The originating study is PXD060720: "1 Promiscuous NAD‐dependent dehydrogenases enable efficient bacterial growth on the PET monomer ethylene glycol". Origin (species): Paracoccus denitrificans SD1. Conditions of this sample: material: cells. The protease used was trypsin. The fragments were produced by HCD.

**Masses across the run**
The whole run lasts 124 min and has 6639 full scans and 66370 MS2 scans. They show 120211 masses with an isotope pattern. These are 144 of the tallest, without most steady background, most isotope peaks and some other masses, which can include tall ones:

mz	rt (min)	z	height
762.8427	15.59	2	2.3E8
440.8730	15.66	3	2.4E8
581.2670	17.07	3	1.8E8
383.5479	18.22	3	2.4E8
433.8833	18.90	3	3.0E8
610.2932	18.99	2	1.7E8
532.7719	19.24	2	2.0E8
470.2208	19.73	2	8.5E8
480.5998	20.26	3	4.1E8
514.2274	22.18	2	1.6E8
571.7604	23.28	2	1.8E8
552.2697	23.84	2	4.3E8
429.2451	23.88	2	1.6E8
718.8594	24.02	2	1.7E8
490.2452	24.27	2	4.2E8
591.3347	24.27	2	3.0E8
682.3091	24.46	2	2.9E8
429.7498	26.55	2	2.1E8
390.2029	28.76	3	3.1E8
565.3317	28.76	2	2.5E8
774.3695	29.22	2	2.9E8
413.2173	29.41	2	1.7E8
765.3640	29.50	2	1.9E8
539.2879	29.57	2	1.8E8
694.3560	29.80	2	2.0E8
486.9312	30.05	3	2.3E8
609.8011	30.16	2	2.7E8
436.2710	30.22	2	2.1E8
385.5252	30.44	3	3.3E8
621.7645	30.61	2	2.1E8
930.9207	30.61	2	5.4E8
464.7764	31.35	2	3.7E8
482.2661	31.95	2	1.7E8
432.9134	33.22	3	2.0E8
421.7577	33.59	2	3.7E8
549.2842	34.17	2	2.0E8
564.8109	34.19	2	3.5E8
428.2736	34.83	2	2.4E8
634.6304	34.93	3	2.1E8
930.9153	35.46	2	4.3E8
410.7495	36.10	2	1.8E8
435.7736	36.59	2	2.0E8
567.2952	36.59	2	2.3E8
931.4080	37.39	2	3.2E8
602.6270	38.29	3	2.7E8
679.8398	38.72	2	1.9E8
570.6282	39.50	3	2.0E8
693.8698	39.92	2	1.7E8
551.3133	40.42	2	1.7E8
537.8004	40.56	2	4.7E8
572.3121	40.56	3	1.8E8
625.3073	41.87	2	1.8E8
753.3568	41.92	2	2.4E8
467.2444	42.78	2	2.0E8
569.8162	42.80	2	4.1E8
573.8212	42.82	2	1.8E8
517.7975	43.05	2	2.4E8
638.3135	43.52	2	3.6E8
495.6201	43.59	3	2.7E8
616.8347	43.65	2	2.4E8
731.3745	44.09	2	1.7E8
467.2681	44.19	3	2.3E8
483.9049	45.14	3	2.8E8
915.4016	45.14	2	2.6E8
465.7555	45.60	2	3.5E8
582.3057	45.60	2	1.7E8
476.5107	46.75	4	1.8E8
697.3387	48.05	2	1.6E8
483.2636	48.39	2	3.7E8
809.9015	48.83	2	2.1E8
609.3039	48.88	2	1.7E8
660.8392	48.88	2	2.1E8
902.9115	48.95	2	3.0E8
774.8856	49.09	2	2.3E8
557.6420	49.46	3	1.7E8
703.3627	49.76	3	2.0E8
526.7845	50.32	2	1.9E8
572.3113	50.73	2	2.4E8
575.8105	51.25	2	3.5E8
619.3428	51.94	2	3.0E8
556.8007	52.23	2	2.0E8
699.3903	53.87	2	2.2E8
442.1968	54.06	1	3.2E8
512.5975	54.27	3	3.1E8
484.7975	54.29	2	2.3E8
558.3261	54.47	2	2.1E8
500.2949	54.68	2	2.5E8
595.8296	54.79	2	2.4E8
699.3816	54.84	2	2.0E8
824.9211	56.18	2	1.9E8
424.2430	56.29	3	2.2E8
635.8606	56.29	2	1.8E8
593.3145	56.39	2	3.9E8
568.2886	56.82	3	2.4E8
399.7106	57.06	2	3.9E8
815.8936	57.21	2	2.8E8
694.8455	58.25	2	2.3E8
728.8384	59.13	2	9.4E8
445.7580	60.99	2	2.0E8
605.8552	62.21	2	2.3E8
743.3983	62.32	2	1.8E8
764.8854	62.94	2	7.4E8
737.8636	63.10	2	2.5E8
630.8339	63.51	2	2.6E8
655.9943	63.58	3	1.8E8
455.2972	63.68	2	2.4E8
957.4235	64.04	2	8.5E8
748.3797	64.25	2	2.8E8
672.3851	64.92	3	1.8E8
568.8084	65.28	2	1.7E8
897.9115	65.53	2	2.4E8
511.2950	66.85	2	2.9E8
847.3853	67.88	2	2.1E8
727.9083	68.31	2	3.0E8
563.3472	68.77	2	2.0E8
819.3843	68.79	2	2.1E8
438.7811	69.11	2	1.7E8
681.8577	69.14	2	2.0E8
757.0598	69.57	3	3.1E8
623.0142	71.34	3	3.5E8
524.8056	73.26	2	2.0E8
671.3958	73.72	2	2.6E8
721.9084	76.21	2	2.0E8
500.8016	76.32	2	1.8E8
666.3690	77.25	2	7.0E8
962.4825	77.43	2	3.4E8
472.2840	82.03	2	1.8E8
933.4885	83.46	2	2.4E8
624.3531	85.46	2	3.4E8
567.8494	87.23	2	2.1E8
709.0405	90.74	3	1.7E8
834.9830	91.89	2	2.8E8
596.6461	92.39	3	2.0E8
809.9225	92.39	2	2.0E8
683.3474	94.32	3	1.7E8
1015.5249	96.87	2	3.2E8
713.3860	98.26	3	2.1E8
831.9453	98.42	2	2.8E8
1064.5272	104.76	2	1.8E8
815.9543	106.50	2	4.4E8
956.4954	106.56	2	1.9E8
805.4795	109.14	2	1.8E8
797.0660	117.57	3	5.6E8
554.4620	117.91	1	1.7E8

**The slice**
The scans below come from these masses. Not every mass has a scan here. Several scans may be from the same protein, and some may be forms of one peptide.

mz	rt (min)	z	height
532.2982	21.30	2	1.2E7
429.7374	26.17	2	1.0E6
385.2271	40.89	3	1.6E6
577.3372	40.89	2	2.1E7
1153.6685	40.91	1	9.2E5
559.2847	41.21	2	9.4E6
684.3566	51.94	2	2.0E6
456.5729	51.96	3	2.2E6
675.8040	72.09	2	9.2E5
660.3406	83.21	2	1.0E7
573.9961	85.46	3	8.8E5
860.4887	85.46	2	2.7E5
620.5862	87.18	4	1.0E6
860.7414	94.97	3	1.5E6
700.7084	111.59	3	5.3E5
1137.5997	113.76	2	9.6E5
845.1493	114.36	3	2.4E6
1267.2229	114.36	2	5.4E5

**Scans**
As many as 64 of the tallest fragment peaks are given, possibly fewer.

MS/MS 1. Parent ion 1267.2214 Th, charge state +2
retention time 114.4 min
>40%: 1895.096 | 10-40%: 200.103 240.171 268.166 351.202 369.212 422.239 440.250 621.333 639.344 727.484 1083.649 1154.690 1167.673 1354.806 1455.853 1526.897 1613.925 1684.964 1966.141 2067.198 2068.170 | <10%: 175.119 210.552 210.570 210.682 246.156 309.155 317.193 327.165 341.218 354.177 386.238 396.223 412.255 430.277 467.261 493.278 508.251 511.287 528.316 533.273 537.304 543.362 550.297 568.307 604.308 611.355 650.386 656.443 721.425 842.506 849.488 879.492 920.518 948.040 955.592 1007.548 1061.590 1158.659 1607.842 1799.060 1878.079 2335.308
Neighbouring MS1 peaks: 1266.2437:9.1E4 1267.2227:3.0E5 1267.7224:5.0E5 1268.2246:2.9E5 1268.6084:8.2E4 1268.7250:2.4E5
Ions assigned:
175.12	y1 +R
246.16	y2 +A
317.19	y3 +A
430.28	y4 +L
543.36	y5 +I
656.44	y6 +L
727.48	y7 +A
842.51	y8 +D
955.59	y9 +L
1083.65	y10 +Q
1154.69	y11 +A
1354.81	y13 +SL
1455.85	y14 +T
1526.90	y15 +A
1613.93	y16 +S
1684.96	y17 +A
1895.10	y19 +PI
948.04	y19^2
1966.14	y20 +A
2067.20	y21 +T
1167.67	y24^2 +PGI
200.10	b2 +AQ
354.18	b4 +PG
467.26	b5 +I
568.31	b6 +T
639.34	b7 +A
849.49	b9 +PI
920.52	b10 +A
1007.55	b11 +S
1878.08	y19-17
1158.66	y24-18^2
550.30	b6-18
621.33	b7-18
611.36	a7
268.17	PGI internal
369.21	PGIT internal
396.22	QPGI internal
440.25	PGITA internal
537.30	PGITAP internal
Match: AQPGITAPIASATSLAQLDALILAAR
Reliability: 0.99
From: Aldo/keto reductase (Pden_5044, A1BC60)

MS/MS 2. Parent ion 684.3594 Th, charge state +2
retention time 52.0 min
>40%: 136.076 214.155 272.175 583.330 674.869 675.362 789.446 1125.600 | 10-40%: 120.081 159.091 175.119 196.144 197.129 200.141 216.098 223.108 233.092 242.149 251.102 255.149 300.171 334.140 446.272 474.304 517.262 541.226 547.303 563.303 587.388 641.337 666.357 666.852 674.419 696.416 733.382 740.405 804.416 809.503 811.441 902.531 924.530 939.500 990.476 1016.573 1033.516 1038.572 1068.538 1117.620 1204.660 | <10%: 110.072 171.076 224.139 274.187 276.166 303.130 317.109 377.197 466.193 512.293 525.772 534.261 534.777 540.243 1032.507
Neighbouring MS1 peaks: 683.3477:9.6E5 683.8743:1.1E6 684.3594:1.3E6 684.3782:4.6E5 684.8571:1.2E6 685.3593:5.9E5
Ions assigned:
175.12	y1 +R
512.29	y4 +HSL
641.34	y5 +E
740.41	y6 +V
811.44	y7 +A
939.50	y8 +Q
1068.54	y9 +E
534.78	y9^2
300.17	b2 +WI
525.77	y9-18^2
540.24	b4-17
272.18	a2
110.07	imm H
159.09	imm W
Match: WIEQAVEHSLR
Reliability: 0.99
From: Aldo/keto reductase (Pden_5044, A1BC60)
Probable co-eluting peptide: M[+15.9949]DDGEAWAVAMR (2+), giving y3 377.20, y5 547.30, y6 733.38, y7 804.42, y9 990.48

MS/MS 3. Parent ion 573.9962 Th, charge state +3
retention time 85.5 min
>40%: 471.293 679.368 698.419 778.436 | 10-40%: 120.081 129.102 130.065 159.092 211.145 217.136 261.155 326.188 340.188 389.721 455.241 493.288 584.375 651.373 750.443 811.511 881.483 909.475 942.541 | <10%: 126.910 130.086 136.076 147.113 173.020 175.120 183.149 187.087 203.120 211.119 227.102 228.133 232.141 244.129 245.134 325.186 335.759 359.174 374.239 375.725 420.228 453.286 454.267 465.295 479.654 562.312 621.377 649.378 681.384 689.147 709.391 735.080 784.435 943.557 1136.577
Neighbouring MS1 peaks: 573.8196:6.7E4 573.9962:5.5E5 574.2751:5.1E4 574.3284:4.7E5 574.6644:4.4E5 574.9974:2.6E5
Ions assigned:
147.11	y1 +K
261.16	y2 +N
374.24	y3 +L
471.29	y4 +P
584.38	y5 +L
698.42	y6 +N
942.54	y8 +MI
493.29	b5
679.37	b6 +W
340.19	b6^2
778.44	b7 +V
389.72	b7^2
909.48	b8 +M
455.24	b8^2
129.10	y1-18
130.09	y1-17
244.13	y2-17
454.27	y4-17
211.12	b2-17
465.30	a5
651.37	a6
750.44	a7
881.48	a8
183.15	LP-28 internal
211.15	LP internal
217.14	MI-28 internal
228.13	IN internal
245.13	MI internal
325.19	NLP internal
359.17	MIN internal
159.09	imm W
Match: ARPPAWVMINLPLNK
Reliability: 0.99
From: Probable nicotinate-nucleotide adenylyltransferase (nadD, A1B1M9)

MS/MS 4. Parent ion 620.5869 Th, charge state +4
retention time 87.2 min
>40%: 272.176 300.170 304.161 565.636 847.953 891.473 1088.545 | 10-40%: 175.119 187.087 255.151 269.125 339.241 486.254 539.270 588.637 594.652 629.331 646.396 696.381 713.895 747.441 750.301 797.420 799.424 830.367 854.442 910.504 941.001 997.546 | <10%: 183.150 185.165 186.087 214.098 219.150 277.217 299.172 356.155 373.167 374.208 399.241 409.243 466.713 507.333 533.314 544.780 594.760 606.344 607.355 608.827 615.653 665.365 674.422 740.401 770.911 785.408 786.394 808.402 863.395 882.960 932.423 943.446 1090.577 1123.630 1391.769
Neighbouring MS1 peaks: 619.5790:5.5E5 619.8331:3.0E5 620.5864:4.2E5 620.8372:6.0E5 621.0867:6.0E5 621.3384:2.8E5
Ions assigned:
175.12	y1 +R
304.16	y2 +E
629.33	y5 +PLD
797.42	y7 +PA
854.44	y8 +G
1088.55	y10 +PH
544.78	y10^2
608.83	y11^2 +K
665.37	y12^2 +L
713.90	y13^2 +P
770.91	y14^2 +N
799.42	y15^2 +G
847.95	y16^2 +P
565.64	y16^3
891.47	y17^2 +S
594.65	y17^3
941.00	y18^2 +V
997.55	y19^2 +L
1090.58	y20^2 +W
300.17	b2 +IW
486.25	b3 +W
1391.77	b12
882.96	y17-17^2
272.18	a2
269.13	PGN internal
339.24	PLK internal
356.16	SPGN internal
373.17	WW internal
399.24	WLV internal
607.36	PGNPLK internal
Match: IWWLVSPGNPLKPHGPAPLDER
Reliability: 0.99
From: Probable nicotinate-nucleotide adenylyltransferase (nadD, A1B1M9)

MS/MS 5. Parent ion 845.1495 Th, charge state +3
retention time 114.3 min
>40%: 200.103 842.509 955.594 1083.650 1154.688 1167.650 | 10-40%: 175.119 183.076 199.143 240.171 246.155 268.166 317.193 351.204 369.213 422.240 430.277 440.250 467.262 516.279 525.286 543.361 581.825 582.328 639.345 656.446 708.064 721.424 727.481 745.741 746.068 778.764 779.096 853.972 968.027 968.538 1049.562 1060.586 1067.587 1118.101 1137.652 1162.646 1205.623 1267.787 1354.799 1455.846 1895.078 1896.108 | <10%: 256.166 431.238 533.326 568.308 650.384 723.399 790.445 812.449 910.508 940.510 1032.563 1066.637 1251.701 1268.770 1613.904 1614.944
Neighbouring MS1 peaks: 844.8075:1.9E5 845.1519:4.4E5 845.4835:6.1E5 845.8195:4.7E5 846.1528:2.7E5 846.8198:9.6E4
The same neutral mass as scan 1, in a different charge state and at about the same time. Recurring here: scan 1's y7, y8, y9, y10, y11, y13, y14 and y19.
Ions assigned:
175.12	y1 +R
246.16	y2 +A
317.19	y3 +A
430.28	y4 +L
543.36	y5 +I
656.45	y6 +L
727.48	y7 +A
842.51	y8 +D
955.59	y9 +L
1083.65	y10 +Q
1154.69	y11 +A
1354.80	y13 +SL
1455.85	y14 +T
1895.08	y19
200.10	b2 +AQ
467.26	b5 +PGI
568.31	b6 +T
639.35	b7 +A
533.33	y10-18^2
1137.65	y11-17
183.08	b2-17
1060.59	b12-18
256.17	LAA internal
268.17	PGI internal
369.21	PGIT internal
440.25	PGITA internal
Match: AQPGITAPIASATSLAQLDALILAAR
Reliability: 0.99
From: Aldo/keto reductase (Pden_5044, A1BC60)

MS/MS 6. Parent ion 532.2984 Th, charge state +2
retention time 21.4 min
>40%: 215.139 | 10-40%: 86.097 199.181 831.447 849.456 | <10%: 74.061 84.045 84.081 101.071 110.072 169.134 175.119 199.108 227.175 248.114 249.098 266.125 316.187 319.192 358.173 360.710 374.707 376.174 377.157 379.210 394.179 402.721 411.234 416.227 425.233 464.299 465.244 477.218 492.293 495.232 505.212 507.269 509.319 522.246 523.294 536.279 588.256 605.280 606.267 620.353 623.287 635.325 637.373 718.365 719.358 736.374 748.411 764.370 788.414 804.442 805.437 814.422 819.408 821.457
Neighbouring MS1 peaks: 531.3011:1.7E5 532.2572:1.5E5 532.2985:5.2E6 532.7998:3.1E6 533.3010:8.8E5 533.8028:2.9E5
Ions assigned:
215.14	y2 +PV
316.19	y3 +T
227.18	b2 +IL
492.29	b4 +QH
620.35	b5 +Q
748.41	b6 +Q
374.71	b6^2
849.46	b7 +T
425.23	b7^2
819.41	y7-18
831.45	b7-18
416.23	b7-18^2
465.24	b8-17^2
199.18	a2
464.30	a4
523.29	prec-18^2
199.11	TP internal
266.13	QH internal
358.17	QQT internal
379.21	LQH internal
495.23	HQQT internal
507.27	LQHQ internal
74.06	imm T
84.05	imm Q-17
86.10	imm L/I
101.07	imm Q
110.07	imm H
Match: ILQHQQTPV
Reliability: 0.99
From: DUF4440 domain-containing protein (Pden_3657, A1B880)

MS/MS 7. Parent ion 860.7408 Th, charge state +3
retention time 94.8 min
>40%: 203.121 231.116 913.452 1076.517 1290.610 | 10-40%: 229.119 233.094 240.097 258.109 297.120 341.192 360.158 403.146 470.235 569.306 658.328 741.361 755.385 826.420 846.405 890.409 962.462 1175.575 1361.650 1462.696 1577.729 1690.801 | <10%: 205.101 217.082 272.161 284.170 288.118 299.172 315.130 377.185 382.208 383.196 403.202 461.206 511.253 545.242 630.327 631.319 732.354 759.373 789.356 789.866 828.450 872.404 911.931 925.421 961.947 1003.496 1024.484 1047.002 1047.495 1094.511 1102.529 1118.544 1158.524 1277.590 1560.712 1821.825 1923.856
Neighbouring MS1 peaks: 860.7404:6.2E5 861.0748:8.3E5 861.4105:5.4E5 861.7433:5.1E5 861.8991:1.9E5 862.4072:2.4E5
Ions assigned:
284.17	y2 +HK
341.19	y3 +G
470.24	y4 +E
569.31	y5 +V
755.39	y6 +W
826.42	y7 +A
913.45	y8 +S
1076.52	y9 +Y
1175.58	y10 +V
1361.65	y12 +AD
1462.70	y13 +T
1577.73	y14 +D
789.36	y14^2
1690.80	y15 +I
1821.83	y16 +M
961.95	y17^2 +T
1047.00	y19^2 +GL
231.12	b2 +MV
360.16	b3 +E
545.24	b5 +QG
658.33	b6 +L
759.37	b7 +T
890.41	b8 +M
1003.50	b9 +I
1290.61	b12 +DTA
1560.71	y14-17
1102.53	y20-17^2
741.36	b7-18
872.40	b8-18
203.12	a2
630.33	a6
205.10	TM-28 internal
217.08	DT internal
229.12	VE internal
233.09	TM internal
240.10	EQ-18 internal
258.11	EQ internal
272.16	GLT internal
288.12	DTA internal
297.12	EQG-18 internal
299.17	QGL internal
315.13	EQG internal
403.15	DTAD internal
403.20	GLTM internal
461.21	TMID internal
1047.50	y19^2 isotope
Match: MVEQGLTMIDTADVYSAWVEGHK
Reliability: 0.99
From: Aldo/keto reductase (Pden_5044, A1BC60)

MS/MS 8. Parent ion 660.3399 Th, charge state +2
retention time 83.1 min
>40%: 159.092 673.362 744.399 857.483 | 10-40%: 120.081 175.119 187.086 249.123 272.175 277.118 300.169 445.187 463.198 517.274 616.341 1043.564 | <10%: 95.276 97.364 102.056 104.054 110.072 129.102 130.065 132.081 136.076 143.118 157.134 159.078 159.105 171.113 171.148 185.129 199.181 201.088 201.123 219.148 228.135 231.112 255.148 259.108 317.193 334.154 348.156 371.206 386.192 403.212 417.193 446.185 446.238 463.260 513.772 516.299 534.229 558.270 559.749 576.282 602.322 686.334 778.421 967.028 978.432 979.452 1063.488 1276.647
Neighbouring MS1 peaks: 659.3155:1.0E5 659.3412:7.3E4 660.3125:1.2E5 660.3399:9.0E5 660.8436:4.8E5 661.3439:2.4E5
Ions assigned:
175.12	y1 +R
317.19	y3 +AA
446.24	y4 +E
517.27	y5 +A
616.34	y6 +V
673.36	y7 +G
744.40	y8 +A
857.48	y9 +L
1043.56	y10 +W
277.12	b2 +EF
463.20	b3 +W
576.28	b4 +L
300.17	y3-17
513.77	y10-17^2
259.11	b2-18
445.19	b3-18
558.27	b4-18
686.33	b6-18
102.06	a1
249.12	a2
143.12	VA-28 internal
157.13	LA-28 internal
171.11	VA internal
185.13	LA internal
201.09	AE internal
228.14	AGV internal
334.15	FW internal
371.21	WLA internal
120.08	imm F
159.09	imm W
Match: EFWLAGVAEAAR
Reliability: 0.99
From: DUF4440 domain-containing protein (Pden_3657, A1B880)

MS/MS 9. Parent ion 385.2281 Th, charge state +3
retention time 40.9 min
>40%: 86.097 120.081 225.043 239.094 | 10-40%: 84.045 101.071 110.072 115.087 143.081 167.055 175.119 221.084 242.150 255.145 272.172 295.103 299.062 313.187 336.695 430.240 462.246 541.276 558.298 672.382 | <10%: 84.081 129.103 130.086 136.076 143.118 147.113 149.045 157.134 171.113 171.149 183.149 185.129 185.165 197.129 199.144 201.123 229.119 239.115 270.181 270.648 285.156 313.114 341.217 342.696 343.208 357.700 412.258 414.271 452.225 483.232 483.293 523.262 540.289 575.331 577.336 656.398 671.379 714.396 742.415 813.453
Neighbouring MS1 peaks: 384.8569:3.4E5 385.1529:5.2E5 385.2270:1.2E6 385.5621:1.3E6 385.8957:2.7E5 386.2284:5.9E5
Ions assigned:
175.12	y1 +R
272.17	y2 +P
343.21	y3 +A
430.24	y4 +S
558.30	y5 +Q
671.38	y6 +L
742.42	y7 +A
813.45	y8 +A
143.08	b2 +AA
242.15	b3 +V
341.22	b4 +V
412.26	b5 +A
483.29	b6 +A
255.15	y2-17
540.29	y5-18
541.28	y5-17
270.65	y5-18^2
115.09	a2
577.34	prec^2
270.18	AVV internal
313.19	ALQ internal
84.05	imm Q-17
86.10	imm L/I
101.07	imm Q
Match: AAVVAALQSAPR
Reliability: 0.99
From: DUF4440 domain-containing protein (Pden_3657, A1B880)

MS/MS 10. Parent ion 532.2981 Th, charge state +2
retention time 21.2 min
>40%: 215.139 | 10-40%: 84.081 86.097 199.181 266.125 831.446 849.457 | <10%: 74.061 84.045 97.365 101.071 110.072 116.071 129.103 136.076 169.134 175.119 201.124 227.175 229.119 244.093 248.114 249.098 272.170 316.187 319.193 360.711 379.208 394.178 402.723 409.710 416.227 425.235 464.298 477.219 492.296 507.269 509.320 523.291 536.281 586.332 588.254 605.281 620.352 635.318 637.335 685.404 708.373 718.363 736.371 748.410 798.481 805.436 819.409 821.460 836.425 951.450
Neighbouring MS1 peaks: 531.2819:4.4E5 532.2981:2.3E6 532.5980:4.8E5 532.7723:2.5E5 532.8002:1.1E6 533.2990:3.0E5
The same precursor as scan 6 and at about the same time. Shared peaks include that scan's b2, b4, b5, b6, b7, b7^2, y2 and y3.
Ions assigned:
215.14	y2 +PV
316.19	y3 +T
227.18	b2 +IL
492.30	b4 +QH
620.35	b5 +Q
748.41	b6 +Q
849.46	b7 +T
425.24	b7^2
819.41	y7-18
831.45	b7-18
416.23	b7-18^2
199.18	a2
464.30	a4
821.46	a7
523.29	prec-18^2
266.13	QH internal
379.21	LQH internal
507.27	LQHQ internal
74.06	imm T
84.05	imm Q-17
86.10	imm L/I
101.07	imm Q
110.07	imm H
Match: ILQHQQTPV
Reliability: 0.99
From: DUF4440 domain-containing protein (Pden_3657, A1B880)

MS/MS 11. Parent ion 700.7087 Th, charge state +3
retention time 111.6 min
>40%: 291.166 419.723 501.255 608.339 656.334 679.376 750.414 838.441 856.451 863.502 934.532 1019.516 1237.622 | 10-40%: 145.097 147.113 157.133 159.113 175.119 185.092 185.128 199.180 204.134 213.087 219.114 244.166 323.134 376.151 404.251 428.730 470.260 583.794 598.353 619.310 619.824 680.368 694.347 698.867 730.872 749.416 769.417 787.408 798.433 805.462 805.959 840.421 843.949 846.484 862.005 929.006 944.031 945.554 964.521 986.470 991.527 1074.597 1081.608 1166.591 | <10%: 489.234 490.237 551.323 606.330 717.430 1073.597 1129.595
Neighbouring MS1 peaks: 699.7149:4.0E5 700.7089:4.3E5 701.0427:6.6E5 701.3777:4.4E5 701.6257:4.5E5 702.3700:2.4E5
Ions assigned:
147.11	y1 +K
204.13	y2 +G
291.17	y3 +S
404.25	y4 +L
551.32	y5 +F
608.34	y6 +G
679.38	y7 +A
750.41	y8 +A
863.50	y9 +L
934.53	y10 +A
1081.61	y11 +F
656.33	b6
769.42	b7 +I
856.45	b8 +S
428.73	b8^2
1019.52	b9 +Y
1166.59	b10 +F
583.79	b10^2
1237.62	b11 +A
619.31	b11^2
749.42	y15-18^2
838.44	b8-18
419.72	b8-18^2
501.26	b9-18^2
840.42	b16-17^2
991.53	a9
157.13	AI-28 internal
185.13	AI internal
219.11	FA internal
Match: REEIGAISYFALAAGFLSGK
Reliability: 0.99
From: Aldo/keto reductase (Pden_5044, A1BC60)
Probable co-eluting peptide: DPYLLATLHEVQSAVTALR (3+), giving y1 175.12, b2 213.09, b3 376.15, b4 489.23, y7 717.43, y10 1073.60

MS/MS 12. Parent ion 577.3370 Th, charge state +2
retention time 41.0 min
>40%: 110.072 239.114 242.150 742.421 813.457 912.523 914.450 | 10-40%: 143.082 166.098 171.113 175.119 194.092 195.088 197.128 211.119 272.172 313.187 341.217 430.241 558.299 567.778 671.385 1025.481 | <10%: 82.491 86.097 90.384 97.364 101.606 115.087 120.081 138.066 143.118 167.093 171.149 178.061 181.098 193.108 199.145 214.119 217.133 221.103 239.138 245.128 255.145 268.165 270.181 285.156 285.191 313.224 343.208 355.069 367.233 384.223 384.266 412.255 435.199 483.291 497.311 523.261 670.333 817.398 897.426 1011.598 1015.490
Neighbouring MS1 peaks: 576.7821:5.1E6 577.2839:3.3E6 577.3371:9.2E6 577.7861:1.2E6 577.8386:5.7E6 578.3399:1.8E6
Same neutral mass as scan 9, at another charge and at about the same time. Recurring here: that scan's y1, y2, y3, y4, y5, y6, y7 and y8.
Ions assigned:
175.12	y1 +R
272.17	y2 +P
343.21	y3 +A
430.24	y4 +S
558.30	y5 +Q
671.39	y6 +L
742.42	y7 +A
813.46	y8 +A
912.52	y9 +V
1011.60	y10 +V
143.08	b2 +AA
242.15	b3 +V
341.22	b4 +V
412.26	b5 +A
483.29	b6 +A
255.15	y2-17
115.09	a2
313.22	a4
143.12	AV-28 internal
171.11	AV internal
171.15	VV-28 internal
199.15	VV internal
270.18	AVV internal
313.19	ALQ internal
384.22	AALQ internal
86.10	imm L/I
Match: AAVVAALQSAPR
Reliability: 0.99
From: DUF4440 domain-containing protein (Pden_3657, A1B880)

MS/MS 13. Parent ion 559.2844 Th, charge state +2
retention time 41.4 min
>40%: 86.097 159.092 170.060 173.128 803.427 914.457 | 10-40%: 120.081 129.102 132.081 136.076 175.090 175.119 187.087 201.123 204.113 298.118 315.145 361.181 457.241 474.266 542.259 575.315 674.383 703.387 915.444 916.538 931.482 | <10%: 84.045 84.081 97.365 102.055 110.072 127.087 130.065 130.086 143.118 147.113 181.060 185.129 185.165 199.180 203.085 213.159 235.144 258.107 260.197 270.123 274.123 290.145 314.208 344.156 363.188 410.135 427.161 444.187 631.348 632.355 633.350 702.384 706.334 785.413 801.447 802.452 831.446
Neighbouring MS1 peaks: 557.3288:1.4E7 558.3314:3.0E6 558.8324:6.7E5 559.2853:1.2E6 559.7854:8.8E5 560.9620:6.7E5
Ions assigned:
175.12	y1 +R
290.15	y2 +D
361.18	y3 +A
474.27	y4 +L
575.32	y5 +T
674.38	y6 +V
803.43	y7 +E
931.48	y8 +Q
315.15	b2 +WQ
444.19	b3 +E
344.16	y3-17
457.24	y4-17
785.41	y7-18
914.46	y8-17
298.12	b2-17
427.16	b3-17
173.13	VT-28 internal
185.13	LA internal
201.12	VT internal
258.11	QE internal
314.21	VTL internal
84.05	imm E-18
86.10	imm L/I
102.06	imm E
159.09	imm W
Match: WQEVTLADR
Reliability: 0.99
From: DUF4440 domain-containing protein (Pden_3657, A1B880)

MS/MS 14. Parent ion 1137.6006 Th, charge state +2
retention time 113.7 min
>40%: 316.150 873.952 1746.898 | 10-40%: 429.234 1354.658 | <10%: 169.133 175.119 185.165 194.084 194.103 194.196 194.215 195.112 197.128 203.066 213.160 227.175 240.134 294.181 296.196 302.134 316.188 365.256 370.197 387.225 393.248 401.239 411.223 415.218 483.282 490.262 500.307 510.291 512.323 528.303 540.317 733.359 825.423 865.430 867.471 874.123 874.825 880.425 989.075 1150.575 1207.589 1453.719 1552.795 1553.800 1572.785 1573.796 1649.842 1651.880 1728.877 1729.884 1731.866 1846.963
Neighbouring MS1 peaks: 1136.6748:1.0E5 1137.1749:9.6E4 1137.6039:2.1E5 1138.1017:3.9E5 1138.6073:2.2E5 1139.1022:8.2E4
Ions assigned:
175.12	y1 +R
490.26	y4 +TVD
733.36	y6 +GW
880.43	y7 +F
1207.59	y11
1354.66	y12 +F
1453.72	y13 +V
1552.80	y14 +V
1649.84	y15 +P
825.42	y15^2
1746.90	y16 +P
873.95	y16^2
203.07	b2 +SD
316.15	b3 +L
429.23	b4 +L
528.30	b5 +V
1728.88	y16-18
1729.88	y16-17
865.43	y16-17^2
411.22	b4-18
510.29	b5-18
401.24	a4
500.31	a5
169.13	VP-28 internal
185.17	LV-28 internal
195.11	PP internal
197.13	VP internal
213.16	LV internal
227.18	LL internal
294.18	VPP internal
296.20	PVV internal
393.25	VPPV internal
540.32	PPVVF internal
1553.80	y14 isotope
Match: SDLLVPPVVFGGNVFGWTVDR
Reliability: 0.99
From: Aldo/keto reductase (Pden_5044, A1BC60)

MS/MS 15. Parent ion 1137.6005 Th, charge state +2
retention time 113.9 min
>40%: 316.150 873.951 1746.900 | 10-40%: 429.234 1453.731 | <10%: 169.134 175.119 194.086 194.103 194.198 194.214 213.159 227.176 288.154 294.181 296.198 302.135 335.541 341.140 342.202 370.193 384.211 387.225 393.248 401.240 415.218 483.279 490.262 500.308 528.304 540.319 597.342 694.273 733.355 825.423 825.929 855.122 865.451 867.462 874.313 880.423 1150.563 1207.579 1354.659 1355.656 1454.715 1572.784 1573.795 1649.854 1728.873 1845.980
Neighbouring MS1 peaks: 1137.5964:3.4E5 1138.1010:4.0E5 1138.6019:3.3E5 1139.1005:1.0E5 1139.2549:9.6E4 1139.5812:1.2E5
Same precursor as scan 14 and at about the same time. The peaks in common include scan 14's y7, y11, y12, y13, y15, y15^2, y16 and y16^2.
Ions assigned:
175.12	y1 +R
490.26	y4 +TVD
733.36	y6 +GW
880.42	y7 +F
1150.56	y10 +GNV
1207.58	y11 +G
1354.66	y12 +F
1453.73	y13 +V
1649.85	y15 +PV
825.42	y15^2
1746.90	y16 +P
873.95	y16^2
1845.98	y17 +V
316.15	b3 +SDL
429.23	b4 +L
528.30	b5 +V
1728.87	y16-18
865.45	y16-17^2
288.15	a3
401.24	a4
500.31	a5
213.16	LV internal
227.18	LL internal
294.18	VPP internal
296.20	PVV internal
342.20	DLL internal
393.25	VPPV internal
540.32	PPVVF internal
597.34	PPVVFG internal
1355.66	y12 isotope
Match: SDLLVPPVVFGGNVFGWTVDR
Reliability: 0.99
From: Aldo/keto reductase (Pden_5044, A1BC60)

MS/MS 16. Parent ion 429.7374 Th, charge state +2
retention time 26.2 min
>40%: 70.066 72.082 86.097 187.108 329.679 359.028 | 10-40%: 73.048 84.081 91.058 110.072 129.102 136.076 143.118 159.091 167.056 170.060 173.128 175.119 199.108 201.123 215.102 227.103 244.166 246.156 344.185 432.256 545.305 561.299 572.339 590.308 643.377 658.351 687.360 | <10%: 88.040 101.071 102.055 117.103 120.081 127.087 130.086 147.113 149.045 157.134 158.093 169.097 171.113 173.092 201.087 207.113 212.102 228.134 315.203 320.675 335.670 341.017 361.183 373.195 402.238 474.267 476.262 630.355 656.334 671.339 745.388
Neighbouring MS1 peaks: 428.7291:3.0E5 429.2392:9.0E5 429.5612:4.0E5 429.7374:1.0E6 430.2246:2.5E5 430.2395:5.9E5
Ions assigned:
175.12	y1 +R
432.26	y4 +SLG
561.30	y5 +E
658.35	y6 +P
329.68	y6^2
745.39	y7 +S
373.20	y7^2
201.12	b2 +LS
158.09	y1-17
320.68	y6-18^2
173.13	a2
70.07	imm P
86.10	imm L/I
102.06	imm E
Match: LSPESLGR
Reliability: 0.99
From: Aldo/keto reductase (Pden_5044, A1BC60)

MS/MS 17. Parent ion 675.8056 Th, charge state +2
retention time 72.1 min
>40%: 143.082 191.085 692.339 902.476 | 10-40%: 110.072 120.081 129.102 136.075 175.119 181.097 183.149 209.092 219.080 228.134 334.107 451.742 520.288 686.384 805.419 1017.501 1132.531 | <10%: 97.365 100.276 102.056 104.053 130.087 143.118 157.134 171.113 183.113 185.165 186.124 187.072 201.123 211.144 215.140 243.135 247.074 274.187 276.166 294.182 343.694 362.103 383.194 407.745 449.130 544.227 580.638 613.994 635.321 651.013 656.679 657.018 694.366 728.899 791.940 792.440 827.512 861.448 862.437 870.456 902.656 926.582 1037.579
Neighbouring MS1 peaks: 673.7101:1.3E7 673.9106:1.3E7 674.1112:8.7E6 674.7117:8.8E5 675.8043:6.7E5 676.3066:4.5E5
Ions assigned: no assignments
Match: none found

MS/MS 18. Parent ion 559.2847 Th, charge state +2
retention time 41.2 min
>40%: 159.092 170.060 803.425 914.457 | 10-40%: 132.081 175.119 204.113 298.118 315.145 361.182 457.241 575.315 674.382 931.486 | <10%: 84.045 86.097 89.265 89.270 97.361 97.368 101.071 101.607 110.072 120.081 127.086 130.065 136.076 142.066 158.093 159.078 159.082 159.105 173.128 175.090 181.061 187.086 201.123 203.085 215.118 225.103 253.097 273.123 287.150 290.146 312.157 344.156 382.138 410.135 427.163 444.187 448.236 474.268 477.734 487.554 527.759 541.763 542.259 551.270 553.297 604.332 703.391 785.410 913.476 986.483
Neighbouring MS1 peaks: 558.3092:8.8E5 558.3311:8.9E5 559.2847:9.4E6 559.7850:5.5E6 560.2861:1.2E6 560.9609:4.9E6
Same precursor as scan 13 and at about the same time. Shared peaks include scan 13's y1, y2, y3, y4, y5, y6, y7 and y8.
Ions assigned:
175.12	y1 +R
290.15	y2 +D
361.18	y3 +A
474.27	y4 +L
575.32	y5 +T
674.38	y6 +V
803.43	y7 +E
931.49	y8 +Q
315.15	b2 +WQ
444.19	b3 +E
158.09	y1-17
344.16	y3-17
457.24	y4-17
785.41	y7-18
913.48	y8-18
914.46	y8-17
298.12	b2-17
427.16	b3-17
287.15	a2
173.13	VT-28 internal
201.12	VT internal
84.05	imm E-18
86.10	imm L/I
101.07	imm Q
159.09	imm W
Match: WQEVTLADR
Reliability: 0.99
From: DUF4440 domain-containing protein (Pden_3657, A1B880)

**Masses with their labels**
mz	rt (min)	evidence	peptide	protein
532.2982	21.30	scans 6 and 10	ILQHQQTPV	DUF4440 domain-containing protein (A1B880)
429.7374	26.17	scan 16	LSPESLGR	Aldo/keto reductase (A1BC60)
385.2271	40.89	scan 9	AAVVAALQSAPR	DUF4440 domain-containing protein (A1B880)
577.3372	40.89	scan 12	AAVVAALQSAPR	DUF4440 domain-containing protein (A1B880)
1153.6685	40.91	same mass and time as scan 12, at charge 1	AAVVAALQSAPR	DUF4440 domain-containing protein (A1B880)
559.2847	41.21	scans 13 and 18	WQEVTLADR	DUF4440 domain-containing protein (A1B880)
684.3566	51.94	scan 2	WIEQAVEHSLR	Aldo/keto reductase (A1BC60)
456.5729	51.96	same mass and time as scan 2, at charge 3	WIEQAVEHSLR	Aldo/keto reductase (A1BC60)
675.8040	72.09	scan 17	unassigned	-
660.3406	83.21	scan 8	EFWLAGVAEAAR	DUF4440 domain-containing protein (A1B880)
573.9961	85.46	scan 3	ARPPAWVMINLPLNK	nadD
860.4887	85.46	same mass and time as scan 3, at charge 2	ARPPAWVMINLPLNK	nadD
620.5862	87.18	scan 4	IWWLVSPGNPLKPHGPAPLDER	nadD
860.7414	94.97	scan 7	MVEQGLTMIDTADVYSAWVEGHK	Aldo/keto reductase (A1BC60)
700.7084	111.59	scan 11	REEIGAISYFALAAGFLSGK	Aldo/keto reductase (A1BC60)
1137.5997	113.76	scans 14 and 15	SDLLVPPVVFGGNVFGWTVDR	Aldo/keto reductase (A1BC60)
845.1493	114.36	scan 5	AQPGITAPIASATSLAQLDALILAAR	Aldo/keto reductase (A1BC60)
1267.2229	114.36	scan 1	AQPGITAPIASATSLAQLDALILAAR	Aldo/keto reductase (A1BC60)

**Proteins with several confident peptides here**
- Scans 1, 2, 5, 7, 11, 14, 15 and 16: 6 peptides of Aldo/keto reductase (Pden_5044, A1BC60). These scans cover residues 9-29, 39-61, 103-113, 203-222, 273-298 and 301-308 of its 316 residues.
- Scans 3 and 4: 2 peptides of Probable nicotinate-nucleotide adenylyltransferase (nadD, A1B1M9). These scans cover residues 44-65 and 172-186 of its 200 residues.
- Scans 6, 8, 9, 10, 12, 13 and 18: 4 peptides of DUF4440 domain-containing protein (Pden_3657, A1B880). These scans cover residues 11-22, 41-61 and 103-111 of its 111 residues.